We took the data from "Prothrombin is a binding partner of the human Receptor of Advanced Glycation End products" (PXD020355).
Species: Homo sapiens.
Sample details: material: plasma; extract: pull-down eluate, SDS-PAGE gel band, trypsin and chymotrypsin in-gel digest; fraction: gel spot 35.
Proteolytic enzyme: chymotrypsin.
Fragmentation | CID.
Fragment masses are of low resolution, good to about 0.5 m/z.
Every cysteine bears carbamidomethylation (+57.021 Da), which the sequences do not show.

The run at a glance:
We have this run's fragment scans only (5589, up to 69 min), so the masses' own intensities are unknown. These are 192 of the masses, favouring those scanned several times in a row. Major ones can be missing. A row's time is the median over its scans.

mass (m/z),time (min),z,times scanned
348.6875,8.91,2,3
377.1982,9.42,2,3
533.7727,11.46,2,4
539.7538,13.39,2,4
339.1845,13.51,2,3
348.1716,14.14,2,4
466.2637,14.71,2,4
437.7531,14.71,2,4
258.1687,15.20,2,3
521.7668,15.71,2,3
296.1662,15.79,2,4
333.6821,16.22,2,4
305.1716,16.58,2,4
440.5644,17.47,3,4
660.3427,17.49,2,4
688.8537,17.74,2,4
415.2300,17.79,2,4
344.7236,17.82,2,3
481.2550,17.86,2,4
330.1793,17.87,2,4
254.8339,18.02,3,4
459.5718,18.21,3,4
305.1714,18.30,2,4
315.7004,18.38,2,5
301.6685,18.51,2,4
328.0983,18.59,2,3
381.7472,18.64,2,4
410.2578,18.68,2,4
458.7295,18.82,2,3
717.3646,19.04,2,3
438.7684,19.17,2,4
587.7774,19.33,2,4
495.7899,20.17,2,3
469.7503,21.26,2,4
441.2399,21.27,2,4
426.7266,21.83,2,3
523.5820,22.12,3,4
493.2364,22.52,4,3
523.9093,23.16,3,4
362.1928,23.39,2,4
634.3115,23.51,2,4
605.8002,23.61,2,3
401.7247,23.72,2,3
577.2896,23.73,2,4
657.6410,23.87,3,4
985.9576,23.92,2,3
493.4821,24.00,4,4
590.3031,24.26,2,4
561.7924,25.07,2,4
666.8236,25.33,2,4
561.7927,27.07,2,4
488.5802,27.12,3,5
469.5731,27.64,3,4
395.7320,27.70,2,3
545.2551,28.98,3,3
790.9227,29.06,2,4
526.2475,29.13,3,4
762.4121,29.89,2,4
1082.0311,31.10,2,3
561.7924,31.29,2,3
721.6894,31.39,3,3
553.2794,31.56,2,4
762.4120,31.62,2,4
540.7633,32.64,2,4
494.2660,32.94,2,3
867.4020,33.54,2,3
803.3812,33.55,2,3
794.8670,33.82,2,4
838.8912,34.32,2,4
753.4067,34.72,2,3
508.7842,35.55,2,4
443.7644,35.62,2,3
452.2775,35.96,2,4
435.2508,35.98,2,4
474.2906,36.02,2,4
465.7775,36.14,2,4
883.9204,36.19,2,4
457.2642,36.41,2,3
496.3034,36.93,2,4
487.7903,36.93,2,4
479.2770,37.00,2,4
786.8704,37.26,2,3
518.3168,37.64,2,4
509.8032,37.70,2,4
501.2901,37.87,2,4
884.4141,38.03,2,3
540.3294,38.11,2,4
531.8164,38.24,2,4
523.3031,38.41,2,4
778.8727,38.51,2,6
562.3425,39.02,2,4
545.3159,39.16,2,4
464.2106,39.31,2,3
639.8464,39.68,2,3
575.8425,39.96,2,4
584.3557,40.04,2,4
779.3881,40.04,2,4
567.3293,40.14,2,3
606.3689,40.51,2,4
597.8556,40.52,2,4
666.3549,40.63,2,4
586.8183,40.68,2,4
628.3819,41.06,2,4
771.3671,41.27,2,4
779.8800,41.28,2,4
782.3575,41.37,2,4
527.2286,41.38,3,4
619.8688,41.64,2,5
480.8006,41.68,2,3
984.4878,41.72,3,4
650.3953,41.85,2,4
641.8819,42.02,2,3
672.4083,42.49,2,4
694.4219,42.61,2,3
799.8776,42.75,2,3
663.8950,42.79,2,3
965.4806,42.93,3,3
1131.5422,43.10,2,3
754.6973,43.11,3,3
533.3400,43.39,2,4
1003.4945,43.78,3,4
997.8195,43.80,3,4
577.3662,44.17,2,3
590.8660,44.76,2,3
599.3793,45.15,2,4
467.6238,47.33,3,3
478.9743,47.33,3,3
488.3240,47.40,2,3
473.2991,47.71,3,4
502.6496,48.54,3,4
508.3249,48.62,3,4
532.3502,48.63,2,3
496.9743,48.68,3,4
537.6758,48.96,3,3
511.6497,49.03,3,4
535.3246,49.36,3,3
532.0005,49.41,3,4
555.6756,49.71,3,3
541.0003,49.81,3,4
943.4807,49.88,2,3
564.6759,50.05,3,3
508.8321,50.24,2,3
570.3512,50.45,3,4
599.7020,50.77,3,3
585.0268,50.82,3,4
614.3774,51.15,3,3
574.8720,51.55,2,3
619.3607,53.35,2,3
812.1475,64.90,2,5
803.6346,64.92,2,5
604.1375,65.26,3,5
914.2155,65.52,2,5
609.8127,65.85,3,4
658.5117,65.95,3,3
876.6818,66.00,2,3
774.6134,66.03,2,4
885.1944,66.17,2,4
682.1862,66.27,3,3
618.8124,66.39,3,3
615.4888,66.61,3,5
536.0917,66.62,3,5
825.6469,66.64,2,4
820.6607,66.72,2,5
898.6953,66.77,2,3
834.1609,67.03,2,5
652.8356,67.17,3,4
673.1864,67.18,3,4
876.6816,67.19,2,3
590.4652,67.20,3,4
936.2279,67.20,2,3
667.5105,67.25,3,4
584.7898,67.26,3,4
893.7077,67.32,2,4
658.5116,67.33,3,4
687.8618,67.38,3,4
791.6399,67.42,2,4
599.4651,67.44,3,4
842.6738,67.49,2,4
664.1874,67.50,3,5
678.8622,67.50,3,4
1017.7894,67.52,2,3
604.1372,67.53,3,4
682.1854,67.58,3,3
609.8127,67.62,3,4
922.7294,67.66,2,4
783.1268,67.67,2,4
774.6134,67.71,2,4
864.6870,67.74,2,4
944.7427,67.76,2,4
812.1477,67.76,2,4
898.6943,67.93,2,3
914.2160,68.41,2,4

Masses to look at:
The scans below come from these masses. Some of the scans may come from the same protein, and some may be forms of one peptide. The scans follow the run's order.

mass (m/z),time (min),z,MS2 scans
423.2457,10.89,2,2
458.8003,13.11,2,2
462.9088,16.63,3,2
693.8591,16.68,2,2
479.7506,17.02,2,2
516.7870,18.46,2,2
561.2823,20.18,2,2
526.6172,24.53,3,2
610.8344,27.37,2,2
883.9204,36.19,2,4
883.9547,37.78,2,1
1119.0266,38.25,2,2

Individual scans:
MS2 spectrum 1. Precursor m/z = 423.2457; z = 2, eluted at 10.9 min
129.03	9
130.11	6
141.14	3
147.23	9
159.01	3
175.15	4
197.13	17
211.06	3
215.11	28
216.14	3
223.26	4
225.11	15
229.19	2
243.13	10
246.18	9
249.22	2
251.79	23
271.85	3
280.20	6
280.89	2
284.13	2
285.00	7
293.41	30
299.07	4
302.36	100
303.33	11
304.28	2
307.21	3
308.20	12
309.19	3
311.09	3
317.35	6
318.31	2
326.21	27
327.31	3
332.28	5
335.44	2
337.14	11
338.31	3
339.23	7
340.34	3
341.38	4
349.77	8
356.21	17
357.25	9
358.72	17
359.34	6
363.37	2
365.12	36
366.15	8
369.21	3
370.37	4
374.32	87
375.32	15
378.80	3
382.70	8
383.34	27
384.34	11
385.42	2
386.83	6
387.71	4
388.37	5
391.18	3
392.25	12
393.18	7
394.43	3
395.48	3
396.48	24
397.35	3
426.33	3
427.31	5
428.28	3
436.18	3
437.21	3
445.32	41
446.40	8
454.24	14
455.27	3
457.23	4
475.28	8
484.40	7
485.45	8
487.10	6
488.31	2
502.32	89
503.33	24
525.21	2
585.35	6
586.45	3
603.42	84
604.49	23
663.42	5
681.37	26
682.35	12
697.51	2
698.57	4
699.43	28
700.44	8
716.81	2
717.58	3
Peptide call: ELTGAARK - 99%
Marked peaks:
m/z 302.36: y6++
m/z 502.32: y5
m/z 374.32: y3
m/z 603.42: y6
m/z 445.32: y4
m/z 293.41: y6-H2O++
m/z 215.11: a2
m/z 699.43: b7
m/z 326.21: b3-H2O
m/z 681.37: b7-H2O
m/z 503.33: y5 isotope
m/z 604.49: y6 isotope
m/z 251.79: y5++
m/z 358.72: y7++
m/z 356.21: y3-H2O
m/z 375.32: y3 isotope
m/z 225.11: b2-H2O
m/z 454.24: b5-H2O
m/z 243.13: b2
m/z 147.23: y1
m/z 446.40: y4 isotope
m/z 700.44: b7 isotope
m/z 585.35: y6-H2O
m/z 455.27: b5-H2O isotope

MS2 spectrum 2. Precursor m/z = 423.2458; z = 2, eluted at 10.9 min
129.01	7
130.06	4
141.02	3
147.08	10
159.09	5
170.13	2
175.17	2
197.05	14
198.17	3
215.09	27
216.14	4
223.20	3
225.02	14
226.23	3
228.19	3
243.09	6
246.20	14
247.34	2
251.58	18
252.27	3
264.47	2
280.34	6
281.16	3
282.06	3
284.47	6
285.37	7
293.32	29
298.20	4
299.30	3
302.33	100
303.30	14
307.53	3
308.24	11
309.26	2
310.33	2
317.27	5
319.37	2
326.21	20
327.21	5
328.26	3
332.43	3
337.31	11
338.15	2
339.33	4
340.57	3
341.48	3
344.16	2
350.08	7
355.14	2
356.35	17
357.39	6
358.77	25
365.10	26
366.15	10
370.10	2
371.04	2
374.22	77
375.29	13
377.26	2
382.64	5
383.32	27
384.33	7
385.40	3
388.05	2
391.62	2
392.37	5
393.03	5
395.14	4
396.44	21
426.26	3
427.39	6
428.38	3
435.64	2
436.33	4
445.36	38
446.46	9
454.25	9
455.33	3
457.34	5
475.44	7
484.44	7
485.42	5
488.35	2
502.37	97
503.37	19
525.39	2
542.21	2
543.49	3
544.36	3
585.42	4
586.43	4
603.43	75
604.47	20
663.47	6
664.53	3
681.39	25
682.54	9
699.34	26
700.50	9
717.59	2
The same precursor as scan 1 and at about the same time. Recurring here: scan 1's b7, y1, y3, y4, y5, y6, y6++ and y7++.
Peptide call: ELTGAARK - 99%
Marked peaks:
m/z 302.33: y6++
m/z 502.37: y5
m/z 374.22: y3
m/z 603.43: y6
m/z 445.36: y4
m/z 383.32: b4-H2O
m/z 699.34: b7
m/z 681.39: b7-H2O
m/z 358.77: y7++
m/z 326.21: b3-H2O
m/z 604.47: y6 isotope
m/z 503.37: y5 isotope
m/z 356.35: y3-H2O
m/z 303.30: y2
m/z 375.29: y3 isotope
m/z 147.08: y1
m/z 454.25: b5-H2O
m/z 682.54: b7-H2O isotope
m/z 446.46: y4 isotope
m/z 700.50: b7 isotope
m/z 384.33: b4-H2O isotope
m/z 243.09: b2
m/z 585.42: y6-H2O
m/z 455.33: b5-H2O isotope
m/z 344.16: b3
m/z 525.39: b6-H2O

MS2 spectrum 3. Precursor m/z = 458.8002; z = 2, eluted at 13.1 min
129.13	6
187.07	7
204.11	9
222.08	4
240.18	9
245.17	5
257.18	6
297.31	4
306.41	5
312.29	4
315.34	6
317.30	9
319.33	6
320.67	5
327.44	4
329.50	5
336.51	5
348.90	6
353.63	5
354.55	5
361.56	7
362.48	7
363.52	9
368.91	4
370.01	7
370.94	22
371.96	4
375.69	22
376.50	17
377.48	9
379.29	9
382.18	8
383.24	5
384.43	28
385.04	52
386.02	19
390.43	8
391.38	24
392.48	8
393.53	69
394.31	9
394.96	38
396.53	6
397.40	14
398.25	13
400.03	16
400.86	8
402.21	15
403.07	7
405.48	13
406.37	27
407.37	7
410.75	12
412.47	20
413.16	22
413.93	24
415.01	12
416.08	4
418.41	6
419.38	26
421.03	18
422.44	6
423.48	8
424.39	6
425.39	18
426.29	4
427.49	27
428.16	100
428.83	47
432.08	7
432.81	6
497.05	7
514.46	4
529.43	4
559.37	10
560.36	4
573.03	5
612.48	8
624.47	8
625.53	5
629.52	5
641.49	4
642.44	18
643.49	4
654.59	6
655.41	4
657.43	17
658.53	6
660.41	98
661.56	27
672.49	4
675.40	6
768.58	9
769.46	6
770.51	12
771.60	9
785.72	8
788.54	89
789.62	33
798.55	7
Peptide call: KKTRGTLL - 99%
Marked peaks:
m/z 660.41: y6
m/z 788.54: y7
m/z 393.53: b7++
m/z 394.96: y7++
m/z 789.62: y7 isotope
m/z 661.56: y6 isotope
m/z 770.51: y7-H2O
m/z 559.37: y5
m/z 240.18: b2-NH3
m/z 257.18: b2
m/z 245.17: y2
m/z 560.36: y5 isotope
m/z 672.49: b6
m/z 514.46: b4

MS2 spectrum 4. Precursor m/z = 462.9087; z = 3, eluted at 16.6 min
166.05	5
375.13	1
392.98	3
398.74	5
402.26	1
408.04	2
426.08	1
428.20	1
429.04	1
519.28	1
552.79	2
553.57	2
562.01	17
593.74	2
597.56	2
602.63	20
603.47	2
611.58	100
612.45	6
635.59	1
Peptide call: ALERKDHSGQVF - 90%
Marked peaks:
m/z 611.58: b11++
m/z 602.63: b11-H2O++
m/z 562.01: b10++
m/z 166.05: y1
m/z 392.98: y3
m/z 408.04: b11+++

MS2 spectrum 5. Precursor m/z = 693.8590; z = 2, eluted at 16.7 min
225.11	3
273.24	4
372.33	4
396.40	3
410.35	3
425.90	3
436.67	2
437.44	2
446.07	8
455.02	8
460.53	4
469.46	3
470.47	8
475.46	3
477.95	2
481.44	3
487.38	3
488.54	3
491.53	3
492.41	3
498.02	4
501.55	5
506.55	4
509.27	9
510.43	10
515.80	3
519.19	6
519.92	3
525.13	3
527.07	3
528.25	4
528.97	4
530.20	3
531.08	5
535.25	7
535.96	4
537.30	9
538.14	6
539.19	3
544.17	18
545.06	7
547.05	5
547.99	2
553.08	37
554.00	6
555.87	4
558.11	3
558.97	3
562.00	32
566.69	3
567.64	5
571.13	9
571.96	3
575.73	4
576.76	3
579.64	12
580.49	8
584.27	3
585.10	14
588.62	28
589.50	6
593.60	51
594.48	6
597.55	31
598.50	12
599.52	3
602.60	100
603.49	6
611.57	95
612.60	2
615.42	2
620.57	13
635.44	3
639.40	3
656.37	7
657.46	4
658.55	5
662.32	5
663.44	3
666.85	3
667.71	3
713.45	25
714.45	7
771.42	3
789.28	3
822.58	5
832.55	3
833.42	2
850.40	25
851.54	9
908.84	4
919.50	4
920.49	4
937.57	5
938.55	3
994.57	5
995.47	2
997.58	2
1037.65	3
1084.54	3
Peptide call: ALERKDHSGQVF - 99%
Marked peaks:
m/z 611.57: b11++
m/z 562.00: b10++
m/z 713.45: b6
m/z 850.40: b7
m/z 537.30: y5
m/z 851.54: b7 isotope
m/z 656.37: y6-H2O
m/z 714.45: b6 isotope
m/z 994.57: b9
m/z 937.57: b8
m/z 919.50: b8-H2O
m/z 832.55: b7-H2O
m/z 938.55: b8 isotope
m/z 771.42: y7-H2O
m/z 995.47: b9 isotope

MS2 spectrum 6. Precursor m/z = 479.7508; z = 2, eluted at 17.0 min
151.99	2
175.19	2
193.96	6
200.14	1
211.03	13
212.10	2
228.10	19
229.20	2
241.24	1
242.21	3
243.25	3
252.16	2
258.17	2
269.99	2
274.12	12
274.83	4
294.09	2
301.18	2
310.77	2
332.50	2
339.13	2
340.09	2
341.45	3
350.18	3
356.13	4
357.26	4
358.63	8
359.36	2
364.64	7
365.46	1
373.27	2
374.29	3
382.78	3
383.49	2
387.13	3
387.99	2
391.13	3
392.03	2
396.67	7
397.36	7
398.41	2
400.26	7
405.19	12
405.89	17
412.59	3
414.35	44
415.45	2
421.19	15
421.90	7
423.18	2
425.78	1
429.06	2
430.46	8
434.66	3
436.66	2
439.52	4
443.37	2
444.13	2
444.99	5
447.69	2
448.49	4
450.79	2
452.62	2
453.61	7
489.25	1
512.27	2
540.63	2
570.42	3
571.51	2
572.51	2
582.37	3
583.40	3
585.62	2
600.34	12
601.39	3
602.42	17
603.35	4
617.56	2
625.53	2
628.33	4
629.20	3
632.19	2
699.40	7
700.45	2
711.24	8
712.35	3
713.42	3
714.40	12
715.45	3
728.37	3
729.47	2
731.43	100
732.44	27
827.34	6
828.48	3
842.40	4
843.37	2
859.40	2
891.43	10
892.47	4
Peptide call: VQEDRAQL - 99%
Marked peaks:
m/z 731.43: y6
m/z 414.35: b7++
m/z 732.44: y6 isotope
m/z 228.10: b2
m/z 602.42: y5
m/z 211.03: b2-NH3
m/z 600.34: a5
m/z 714.40: y6-NH3
m/z 430.46: y7++
m/z 699.40: b6
m/z 357.26: b3
m/z 628.33: b5
m/z 603.35: y5 isotope
m/z 242.21: y2-H2O
m/z 715.45: y6-NH3 isotope
m/z 700.45: b6 isotope

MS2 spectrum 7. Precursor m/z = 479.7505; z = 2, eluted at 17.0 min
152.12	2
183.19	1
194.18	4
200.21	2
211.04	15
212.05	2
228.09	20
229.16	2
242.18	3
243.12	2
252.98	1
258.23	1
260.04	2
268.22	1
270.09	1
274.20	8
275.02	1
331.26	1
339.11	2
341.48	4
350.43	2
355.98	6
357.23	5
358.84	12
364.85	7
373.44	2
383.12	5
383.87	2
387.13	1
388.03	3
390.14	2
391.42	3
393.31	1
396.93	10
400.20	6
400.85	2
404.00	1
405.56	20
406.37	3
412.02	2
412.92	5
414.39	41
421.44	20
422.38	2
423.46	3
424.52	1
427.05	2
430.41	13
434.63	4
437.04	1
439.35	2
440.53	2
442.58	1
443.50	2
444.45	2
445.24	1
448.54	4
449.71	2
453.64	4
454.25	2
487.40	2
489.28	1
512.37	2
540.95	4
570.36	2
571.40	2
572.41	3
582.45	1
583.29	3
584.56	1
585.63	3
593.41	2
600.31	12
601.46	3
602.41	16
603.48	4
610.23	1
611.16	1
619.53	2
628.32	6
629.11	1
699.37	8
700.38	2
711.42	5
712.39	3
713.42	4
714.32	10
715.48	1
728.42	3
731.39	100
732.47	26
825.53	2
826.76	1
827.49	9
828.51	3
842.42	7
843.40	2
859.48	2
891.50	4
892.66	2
The same precursor as scan 6 and at about the same time. Recurring here: scan 6's b2, b3, b5, b6, b7++, y5, y6 and y7++.
Peptide call: VQEDRAQL - 99%
Marked peaks:
m/z 731.39: y6
m/z 414.39: b7++
m/z 732.47: y6 isotope
m/z 421.44: y7-H2O++
m/z 228.09: b2
m/z 602.41: y5
m/z 211.04: b2-NH3
m/z 430.41: y7++
m/z 600.31: a5
m/z 714.32: y6-NH3
m/z 827.49: b7
m/z 699.37: b6
m/z 842.42: y7-NH3
m/z 628.32: b5
m/z 357.23: b3
m/z 603.48: y5 isotope
m/z 713.42: y6-H2O
m/z 242.18: y2-H2O
m/z 828.51: b7 isotope
m/z 487.40: y4
m/z 843.40: y7-NH3 isotope
m/z 700.38: b6 isotope
m/z 859.48: y7
m/z 715.48: y6-NH3 isotope

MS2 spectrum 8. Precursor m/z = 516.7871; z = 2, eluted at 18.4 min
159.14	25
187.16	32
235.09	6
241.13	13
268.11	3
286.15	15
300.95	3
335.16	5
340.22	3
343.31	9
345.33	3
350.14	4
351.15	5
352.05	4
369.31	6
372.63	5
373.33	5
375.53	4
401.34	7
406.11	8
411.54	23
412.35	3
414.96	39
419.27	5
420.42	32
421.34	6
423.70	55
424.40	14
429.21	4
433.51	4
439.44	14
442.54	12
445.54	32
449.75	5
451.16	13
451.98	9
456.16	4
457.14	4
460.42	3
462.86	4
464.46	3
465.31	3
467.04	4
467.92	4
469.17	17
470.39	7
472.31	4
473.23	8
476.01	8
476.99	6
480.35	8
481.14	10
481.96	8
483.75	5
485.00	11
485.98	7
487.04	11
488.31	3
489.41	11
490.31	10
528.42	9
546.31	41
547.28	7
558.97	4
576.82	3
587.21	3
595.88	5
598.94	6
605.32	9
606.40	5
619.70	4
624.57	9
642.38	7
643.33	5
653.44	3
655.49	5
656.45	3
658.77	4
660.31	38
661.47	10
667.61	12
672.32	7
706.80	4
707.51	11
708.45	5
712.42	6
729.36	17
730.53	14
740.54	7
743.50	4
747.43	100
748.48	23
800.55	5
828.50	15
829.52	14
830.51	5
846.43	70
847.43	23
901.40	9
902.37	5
Peptide call: SVVSNGKAGTL - 99%
Marked peaks:
m/z 747.43: y8
m/z 846.43: y9
m/z 423.70: y9++
m/z 546.31: y6
m/z 660.31: y7
m/z 187.16: b2
m/z 159.14: a2
m/z 847.43: y9 isotope
m/z 748.48: y8 isotope
m/z 469.17: b5-H2O
m/z 729.36: y8-H2O
m/z 286.15: b3
m/z 489.41: y5
m/z 661.47: y7 isotope
m/z 901.40: b10
m/z 642.38: y7-H2O
m/z 547.28: y6 isotope
m/z 672.32: b7
m/z 373.33: b4
m/z 902.37: b10 isotope
m/z 800.55: b9
m/z 743.50: b8
m/z 268.11: b3-H2O

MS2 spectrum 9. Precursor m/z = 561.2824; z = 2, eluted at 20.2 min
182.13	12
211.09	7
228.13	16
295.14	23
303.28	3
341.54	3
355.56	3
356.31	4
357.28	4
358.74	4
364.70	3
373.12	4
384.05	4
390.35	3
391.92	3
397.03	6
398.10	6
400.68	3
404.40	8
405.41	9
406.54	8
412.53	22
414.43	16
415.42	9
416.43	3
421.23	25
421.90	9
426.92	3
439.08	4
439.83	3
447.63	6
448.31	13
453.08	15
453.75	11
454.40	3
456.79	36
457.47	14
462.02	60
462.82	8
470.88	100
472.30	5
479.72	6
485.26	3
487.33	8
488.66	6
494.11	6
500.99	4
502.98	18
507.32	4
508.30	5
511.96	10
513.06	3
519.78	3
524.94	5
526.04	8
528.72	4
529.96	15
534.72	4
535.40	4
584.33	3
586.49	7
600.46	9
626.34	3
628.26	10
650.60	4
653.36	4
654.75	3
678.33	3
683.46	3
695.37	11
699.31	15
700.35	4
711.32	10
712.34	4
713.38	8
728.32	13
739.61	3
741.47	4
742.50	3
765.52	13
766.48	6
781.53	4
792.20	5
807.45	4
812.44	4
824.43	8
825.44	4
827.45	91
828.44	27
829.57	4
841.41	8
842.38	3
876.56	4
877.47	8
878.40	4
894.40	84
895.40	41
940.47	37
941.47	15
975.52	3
Relative to scan 6, the neutral mass is about 163.06 Da heavier. Shared peaks include scan 6's b2, b5, b6 and b7++. Moved by the same mass, divided by the ion's charge: that scan's y5 to 765.52 (y6 here), y6 to 894.40 (y7 here), y7++ to 511.96 (y8++ here).
Peptide call: VQEDRAQLY - 99%
Marked peaks:
m/z 470.88: b8++
m/z 827.45: b7
m/z 894.40: y7
m/z 895.40: y7 isotope
m/z 940.47: b8
m/z 828.44: b7 isotope
m/z 295.14: y2
m/z 228.13: b2
m/z 414.43: b7++
m/z 941.47: b8 isotope
m/z 699.31: b6
m/z 765.52: y6
m/z 182.13: y1
m/z 628.26: b5
m/z 511.96: y8++
m/z 211.09: b2-NH3
m/z 766.48: y6 isotope
m/z 472.30: b4
m/z 700.35: b6 isotope

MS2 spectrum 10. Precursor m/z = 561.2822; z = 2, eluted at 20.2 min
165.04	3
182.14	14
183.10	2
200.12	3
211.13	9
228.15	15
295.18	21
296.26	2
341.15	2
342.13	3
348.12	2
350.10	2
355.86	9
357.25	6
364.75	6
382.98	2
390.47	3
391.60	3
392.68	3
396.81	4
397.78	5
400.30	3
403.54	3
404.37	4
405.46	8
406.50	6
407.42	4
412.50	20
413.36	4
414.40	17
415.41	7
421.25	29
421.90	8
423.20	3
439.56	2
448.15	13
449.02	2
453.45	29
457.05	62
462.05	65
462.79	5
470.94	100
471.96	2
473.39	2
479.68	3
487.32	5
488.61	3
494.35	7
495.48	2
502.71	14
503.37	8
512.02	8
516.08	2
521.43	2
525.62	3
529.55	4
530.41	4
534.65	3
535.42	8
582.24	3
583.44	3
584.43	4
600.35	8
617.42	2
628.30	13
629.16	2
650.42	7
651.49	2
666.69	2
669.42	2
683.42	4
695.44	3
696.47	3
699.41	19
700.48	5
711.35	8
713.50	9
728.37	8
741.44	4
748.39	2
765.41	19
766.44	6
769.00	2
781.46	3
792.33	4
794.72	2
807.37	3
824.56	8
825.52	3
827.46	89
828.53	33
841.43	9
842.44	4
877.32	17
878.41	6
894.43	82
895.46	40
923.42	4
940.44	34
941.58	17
The same precursor as scan 9 and at about the same time. Recurring here: scan 9's b7, b7++, b8, b8++, y1, y2, y6 and y7.
Peptide call: VQEDRAQLY - 99%
Marked peaks:
m/z 470.94: b8++
m/z 827.46: b7
m/z 894.43: y7
m/z 895.46: y7 isotope
m/z 940.44: b8
m/z 828.53: b7 isotope
m/z 295.18: y2
m/z 765.41: y6
m/z 699.41: b6
m/z 414.40: b7++
m/z 941.58: b8 isotope
m/z 877.32: y7-NH3
m/z 228.15: b2
m/z 502.71: y8-H2O++
m/z 182.14: y1
m/z 628.30: b5
m/z 211.13: b2-NH3
m/z 600.35: a5
m/z 494.35: y4
m/z 650.42: y5
m/z 357.25: b3
m/z 766.44: y6 isotope
m/z 878.41: y7-NH3 isotope
m/z 700.48: b6 isotope
m/z 423.20: y3
m/z 200.12: a2
m/z 748.39: y6-NH3
m/z 495.48: y4 isotope
m/z 629.16: b5 isotope
m/z 651.49: y5 isotope

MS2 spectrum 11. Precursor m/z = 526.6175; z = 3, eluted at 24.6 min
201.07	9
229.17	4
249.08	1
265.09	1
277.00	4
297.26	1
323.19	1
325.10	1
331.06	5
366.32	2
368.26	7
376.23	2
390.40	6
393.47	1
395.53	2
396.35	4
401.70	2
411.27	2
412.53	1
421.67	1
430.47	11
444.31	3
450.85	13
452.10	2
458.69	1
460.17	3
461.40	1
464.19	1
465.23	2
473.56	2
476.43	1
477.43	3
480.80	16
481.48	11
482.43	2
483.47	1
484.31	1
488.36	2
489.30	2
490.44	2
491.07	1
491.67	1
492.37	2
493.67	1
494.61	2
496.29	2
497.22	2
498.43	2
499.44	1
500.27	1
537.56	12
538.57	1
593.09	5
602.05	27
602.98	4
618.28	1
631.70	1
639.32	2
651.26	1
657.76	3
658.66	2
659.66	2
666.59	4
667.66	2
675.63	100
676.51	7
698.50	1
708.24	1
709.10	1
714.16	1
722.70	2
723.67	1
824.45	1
Peptide call: DIFELTGAARKGSGR - 99%
Marked peaks:
m/z 675.63: y13++
m/z 602.05: y12++ or b11++
m/z 480.80: y10++
m/z 450.85: y13+++ or b9-H2O++
m/z 537.56: y11++
m/z 430.47: y9++
m/z 201.07: a2
m/z 229.17: b2

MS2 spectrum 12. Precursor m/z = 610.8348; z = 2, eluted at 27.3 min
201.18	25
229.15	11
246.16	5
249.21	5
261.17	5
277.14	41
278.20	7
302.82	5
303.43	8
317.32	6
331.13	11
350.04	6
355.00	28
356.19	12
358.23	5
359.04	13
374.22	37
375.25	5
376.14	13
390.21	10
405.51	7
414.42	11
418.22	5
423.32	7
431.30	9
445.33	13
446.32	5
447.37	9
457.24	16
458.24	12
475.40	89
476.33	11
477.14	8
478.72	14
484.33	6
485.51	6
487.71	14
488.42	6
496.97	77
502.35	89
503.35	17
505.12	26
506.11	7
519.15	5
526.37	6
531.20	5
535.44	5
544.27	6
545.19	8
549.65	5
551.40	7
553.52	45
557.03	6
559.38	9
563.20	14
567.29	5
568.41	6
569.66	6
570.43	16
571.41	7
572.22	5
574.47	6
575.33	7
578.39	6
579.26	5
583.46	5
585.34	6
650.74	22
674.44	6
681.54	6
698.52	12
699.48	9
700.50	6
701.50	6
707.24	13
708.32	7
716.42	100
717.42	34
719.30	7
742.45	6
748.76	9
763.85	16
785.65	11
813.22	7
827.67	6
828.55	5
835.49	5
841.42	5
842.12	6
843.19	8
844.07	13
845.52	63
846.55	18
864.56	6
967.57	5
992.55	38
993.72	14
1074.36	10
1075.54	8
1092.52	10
Against scan 2, this peptide measures about 375.18 Da heavier. Recurring here: scan 2's y3, y4 and y5. Shifted by that mass: that scan's b3 to 719.30 (b6 here).
Peptide call: DIFELTGAARK - 99%
Marked peaks:
m/z 716.42: y7
m/z 502.35: y5
m/z 496.97: y9++
m/z 845.52: y8
m/z 553.52: y10++
m/z 992.55: y9
m/z 374.22: y3
m/z 717.42: y7 isotope
m/z 505.12: b4
m/z 201.18: a2
m/z 846.55: y8 isotope
m/z 503.35: y5 isotope
m/z 993.72: y9 isotope
m/z 376.14: b3
m/z 445.33: y4
m/z 229.15: b2
m/z 719.30: b6
m/z 506.11: b4 isotope
m/z 585.34: y6-H2O
m/z 484.33: y5-H2O
m/z 446.32: y4 isotope
m/z 375.25: y3 isotope
m/z 358.23: b3-H2O

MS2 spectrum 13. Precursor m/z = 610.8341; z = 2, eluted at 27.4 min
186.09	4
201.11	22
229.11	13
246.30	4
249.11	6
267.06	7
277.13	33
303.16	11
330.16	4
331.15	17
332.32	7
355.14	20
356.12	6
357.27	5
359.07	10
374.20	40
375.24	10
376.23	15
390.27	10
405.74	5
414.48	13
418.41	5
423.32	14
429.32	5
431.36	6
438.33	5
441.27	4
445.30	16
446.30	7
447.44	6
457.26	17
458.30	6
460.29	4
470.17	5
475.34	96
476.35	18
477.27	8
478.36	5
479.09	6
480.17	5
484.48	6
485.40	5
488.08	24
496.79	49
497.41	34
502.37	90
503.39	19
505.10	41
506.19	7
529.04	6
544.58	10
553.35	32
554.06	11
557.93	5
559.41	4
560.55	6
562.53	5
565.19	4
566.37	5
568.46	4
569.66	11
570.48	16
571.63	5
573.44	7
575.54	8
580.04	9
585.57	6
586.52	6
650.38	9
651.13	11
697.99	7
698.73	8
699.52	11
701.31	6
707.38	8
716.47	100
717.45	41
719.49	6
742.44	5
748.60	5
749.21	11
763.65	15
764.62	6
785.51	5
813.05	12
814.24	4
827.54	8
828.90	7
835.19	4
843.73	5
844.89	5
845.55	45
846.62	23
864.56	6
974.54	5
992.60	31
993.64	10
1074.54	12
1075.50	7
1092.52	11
The same precursor as scan 12 and at about the same time. The peaks in common include scan 12's y3, y4, y5, y7, y8, y9, y9++ and y10++.
Peptide call: DIFELTGAARK - 99%
Marked peaks:
m/z 716.47: y7
m/z 502.37: y5
m/z 496.79: y9++
m/z 845.55: y8
m/z 717.45: y7 isotope
m/z 505.10: b4
m/z 374.20: y3
m/z 553.35: y10++
m/z 992.60: y9
m/z 846.62: y8 isotope
m/z 201.11: a2
m/z 503.39: y5 isotope
m/z 445.30: y4
m/z 376.23: b3
m/z 423.32: y8++
m/z 229.11: b2
m/z 1074.54: b10
m/z 303.16: y2
m/z 993.64: y9 isotope
m/z 375.24: y3 isotope
m/z 827.54: y8-H2O
m/z 1075.50: b10 isotope
m/z 506.19: b4 isotope
m/z 701.31: b6-H2O
m/z 719.49: b6
m/z 974.54: y9-H2O

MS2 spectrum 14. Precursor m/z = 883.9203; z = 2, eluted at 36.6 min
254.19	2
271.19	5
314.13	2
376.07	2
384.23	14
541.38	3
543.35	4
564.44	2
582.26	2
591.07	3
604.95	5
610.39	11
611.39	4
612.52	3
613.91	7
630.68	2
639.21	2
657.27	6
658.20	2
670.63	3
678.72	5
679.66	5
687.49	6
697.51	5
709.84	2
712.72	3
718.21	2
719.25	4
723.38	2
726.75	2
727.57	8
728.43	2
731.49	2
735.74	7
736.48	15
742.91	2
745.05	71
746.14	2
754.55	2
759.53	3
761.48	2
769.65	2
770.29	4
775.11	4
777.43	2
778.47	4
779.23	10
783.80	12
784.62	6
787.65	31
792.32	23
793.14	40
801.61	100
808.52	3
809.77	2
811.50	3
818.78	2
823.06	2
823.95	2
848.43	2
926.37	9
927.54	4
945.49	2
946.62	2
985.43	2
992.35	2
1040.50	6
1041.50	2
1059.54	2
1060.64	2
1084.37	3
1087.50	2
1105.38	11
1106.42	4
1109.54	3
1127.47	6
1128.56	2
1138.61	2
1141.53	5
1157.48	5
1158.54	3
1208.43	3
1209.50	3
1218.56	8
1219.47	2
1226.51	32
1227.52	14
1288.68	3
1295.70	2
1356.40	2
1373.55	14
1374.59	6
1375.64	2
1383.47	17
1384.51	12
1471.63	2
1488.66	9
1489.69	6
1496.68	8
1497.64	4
Peptide call: NRIPESGGDNSVFDIF - 99%
Marked peaks:
m/z 801.61: b15++
m/z 745.05: b14++
m/z 1226.51: b12
m/z 792.32: b15-H2O++
m/z 1383.47: y13
m/z 736.48: b7-H2O
m/z 1227.52: b12 isotope
m/z 1373.55: b13
m/z 384.23: b3
m/z 1384.51: y13 isotope
m/z 610.39: b5
m/z 1488.66: b14
m/z 926.37: b9
m/z 727.57: y6
m/z 1496.68: y14
m/z 1374.59: b13 isotope
m/z 1040.50: b10
m/z 1489.69: b14 isotope
m/z 1127.47: b11
m/z 1157.48: y11
m/z 271.19: b2
m/z 697.51: b6
m/z 1497.64: y14 isotope
m/z 927.54: b9 isotope
m/z 611.39: b5 isotope
m/z 1158.54: y11 isotope
m/z 1109.54: b11-H2O
m/z 1209.50: b12-NH3
m/z 811.50: b8
m/z 541.38: y4
m/z 1208.43: b12-H2O
m/z 1041.50: b10 isotope
m/z 754.55: b7
m/z 582.26: a5
m/z 1128.56: b11 isotope
m/z 728.43: y6 isotope

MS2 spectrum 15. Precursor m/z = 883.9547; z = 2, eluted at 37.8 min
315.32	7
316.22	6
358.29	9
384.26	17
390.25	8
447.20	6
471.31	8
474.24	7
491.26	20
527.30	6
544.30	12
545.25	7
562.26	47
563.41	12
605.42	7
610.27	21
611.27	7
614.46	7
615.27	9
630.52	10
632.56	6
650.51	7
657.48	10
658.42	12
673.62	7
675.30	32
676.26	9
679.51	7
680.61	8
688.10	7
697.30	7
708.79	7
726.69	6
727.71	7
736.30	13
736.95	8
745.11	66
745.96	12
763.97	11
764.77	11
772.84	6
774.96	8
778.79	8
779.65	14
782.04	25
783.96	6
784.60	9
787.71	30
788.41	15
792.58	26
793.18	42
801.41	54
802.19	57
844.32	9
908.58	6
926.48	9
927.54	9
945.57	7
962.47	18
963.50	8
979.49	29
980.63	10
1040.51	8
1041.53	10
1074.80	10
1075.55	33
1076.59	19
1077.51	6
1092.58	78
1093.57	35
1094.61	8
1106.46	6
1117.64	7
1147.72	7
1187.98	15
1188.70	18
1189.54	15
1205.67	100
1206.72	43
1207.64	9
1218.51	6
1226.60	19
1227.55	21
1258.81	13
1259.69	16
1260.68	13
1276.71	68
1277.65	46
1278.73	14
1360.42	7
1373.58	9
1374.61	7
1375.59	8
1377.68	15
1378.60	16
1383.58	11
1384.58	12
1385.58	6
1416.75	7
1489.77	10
Peptide call: QHVVSVEEALLATGQW - 99%
Marked peaks:
m/z 1205.67: b11
m/z 1092.58: b10
m/z 1276.71: b12
m/z 562.26: y5
m/z 1277.65: b12 isotope
m/z 1206.72: b11 isotope
m/z 1093.57: b10 isotope
m/z 1075.55: b10-NH3
m/z 675.30: y6
m/z 979.49: b9
m/z 782.04: b15++
m/z 491.26: y4
m/z 1076.59: b10-NH3 isotope
m/z 1188.70: b11-NH3
m/z 962.47: b9-NH3
m/z 1378.60: b13 isotope
m/z 1259.69: b12-NH3
m/z 1377.68: b13
m/z 788.41: y7
m/z 1189.54: b11-NH3 isotope
m/z 1260.68: b12-NH3 isotope
m/z 658.42: y6-NH3
m/z 544.30: y5-H2O
m/z 563.41: y5 isotope
m/z 980.63: b9 isotope
m/z 676.26: y6 isotope
m/z 963.50: b9-NH3 isotope
m/z 390.25: y3
m/z 1416.75: b14-H2O
m/z 1117.64: y10
m/z 474.24: y4-NH3
m/z 650.51: b6
m/z 908.58: b8
m/z 447.20: b4-NH3

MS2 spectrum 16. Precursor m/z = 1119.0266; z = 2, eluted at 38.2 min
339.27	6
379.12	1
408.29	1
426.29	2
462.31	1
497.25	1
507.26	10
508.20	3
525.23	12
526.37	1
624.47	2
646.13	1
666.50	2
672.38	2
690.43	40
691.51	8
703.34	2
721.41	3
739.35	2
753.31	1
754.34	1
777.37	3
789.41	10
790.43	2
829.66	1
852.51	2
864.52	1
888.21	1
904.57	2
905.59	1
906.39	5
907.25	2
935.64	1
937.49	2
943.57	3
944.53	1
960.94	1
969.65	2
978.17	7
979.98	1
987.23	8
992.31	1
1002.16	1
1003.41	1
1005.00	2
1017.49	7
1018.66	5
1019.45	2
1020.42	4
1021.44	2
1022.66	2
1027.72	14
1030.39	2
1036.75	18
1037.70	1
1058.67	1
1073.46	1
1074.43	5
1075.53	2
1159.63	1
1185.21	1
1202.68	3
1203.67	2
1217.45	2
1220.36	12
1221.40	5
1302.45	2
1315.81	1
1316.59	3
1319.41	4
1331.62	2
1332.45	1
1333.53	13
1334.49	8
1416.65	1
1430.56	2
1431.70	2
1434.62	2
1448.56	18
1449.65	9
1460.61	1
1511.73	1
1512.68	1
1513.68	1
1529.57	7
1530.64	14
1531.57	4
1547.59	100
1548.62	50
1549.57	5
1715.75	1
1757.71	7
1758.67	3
Peptide call: IDCEKMENAELDVPIQSVF - 99%
Marked peaks:
m/z 1547.59: b13
m/z 1548.62: b13 isotope
m/z 690.43: y6
m/z 1036.75: b18++
m/z 1448.56: b12
m/z 1530.64: b13-NH3
m/z 1333.53: b11
m/z 1220.36: b10
m/z 789.41: y7
m/z 1449.65: b12 isotope
m/z 987.23: b17++
m/z 1334.49: b11 isotope
m/z 691.51: y6 isotope
m/z 1757.71: b15
m/z 1529.57: b13-H2O
m/z 1017.49: y9
m/z 1074.43: b9-NH3
m/z 1221.40: b10 isotope
m/z 1018.66: y9 isotope
m/z 906.39: b7
m/z 1531.57: b13-NH3 isotope
m/z 1020.42: b8
m/z 943.57: b16++
m/z 1316.59: b11-NH3
m/z 1758.67: b15 isotope
m/z 777.37: b6
m/z 672.38: y6-H2O
m/z 1005.00: y17++
m/z 790.43: y7 isotope
m/z 1075.53: b9-NH3 isotope
m/z 1021.44: b8 isotope
m/z 907.25: b7 isotope

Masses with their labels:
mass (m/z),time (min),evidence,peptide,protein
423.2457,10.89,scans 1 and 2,ELTGAARK,THBS1
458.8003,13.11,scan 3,KKTRGTLL,THBS1
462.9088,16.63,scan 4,ALERKDHSGQVF,THBS1
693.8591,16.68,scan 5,ALERKDHSGQVF,THBS1
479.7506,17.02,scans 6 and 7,VQEDRAQL,THBS1
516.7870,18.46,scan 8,SVVSNGKAGTL,THBS1
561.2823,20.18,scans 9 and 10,VQEDRAQLY,THBS1
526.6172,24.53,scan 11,DIFELTGAARKGSGR,THBS1
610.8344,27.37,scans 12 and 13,DIFELTGAARK,THBS1
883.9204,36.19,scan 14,NRIPESGGDNSVFDIF,THBS1
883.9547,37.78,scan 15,QHVVSVEEALLATGQW,THBS1
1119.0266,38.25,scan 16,IDCEKMENAELDVPIQSVF,THBS1

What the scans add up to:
- Scans 1, 2, 3, 4, 5, 6, 7, 8, 9, 10, 11, 12, 13, 14, 15 and 16: 11 peptides of Thrombospondin-1 (THBS1, P07996). These scans cover residues 19-46, 98-128, 138-153 and 160-187 of its 1170 residues.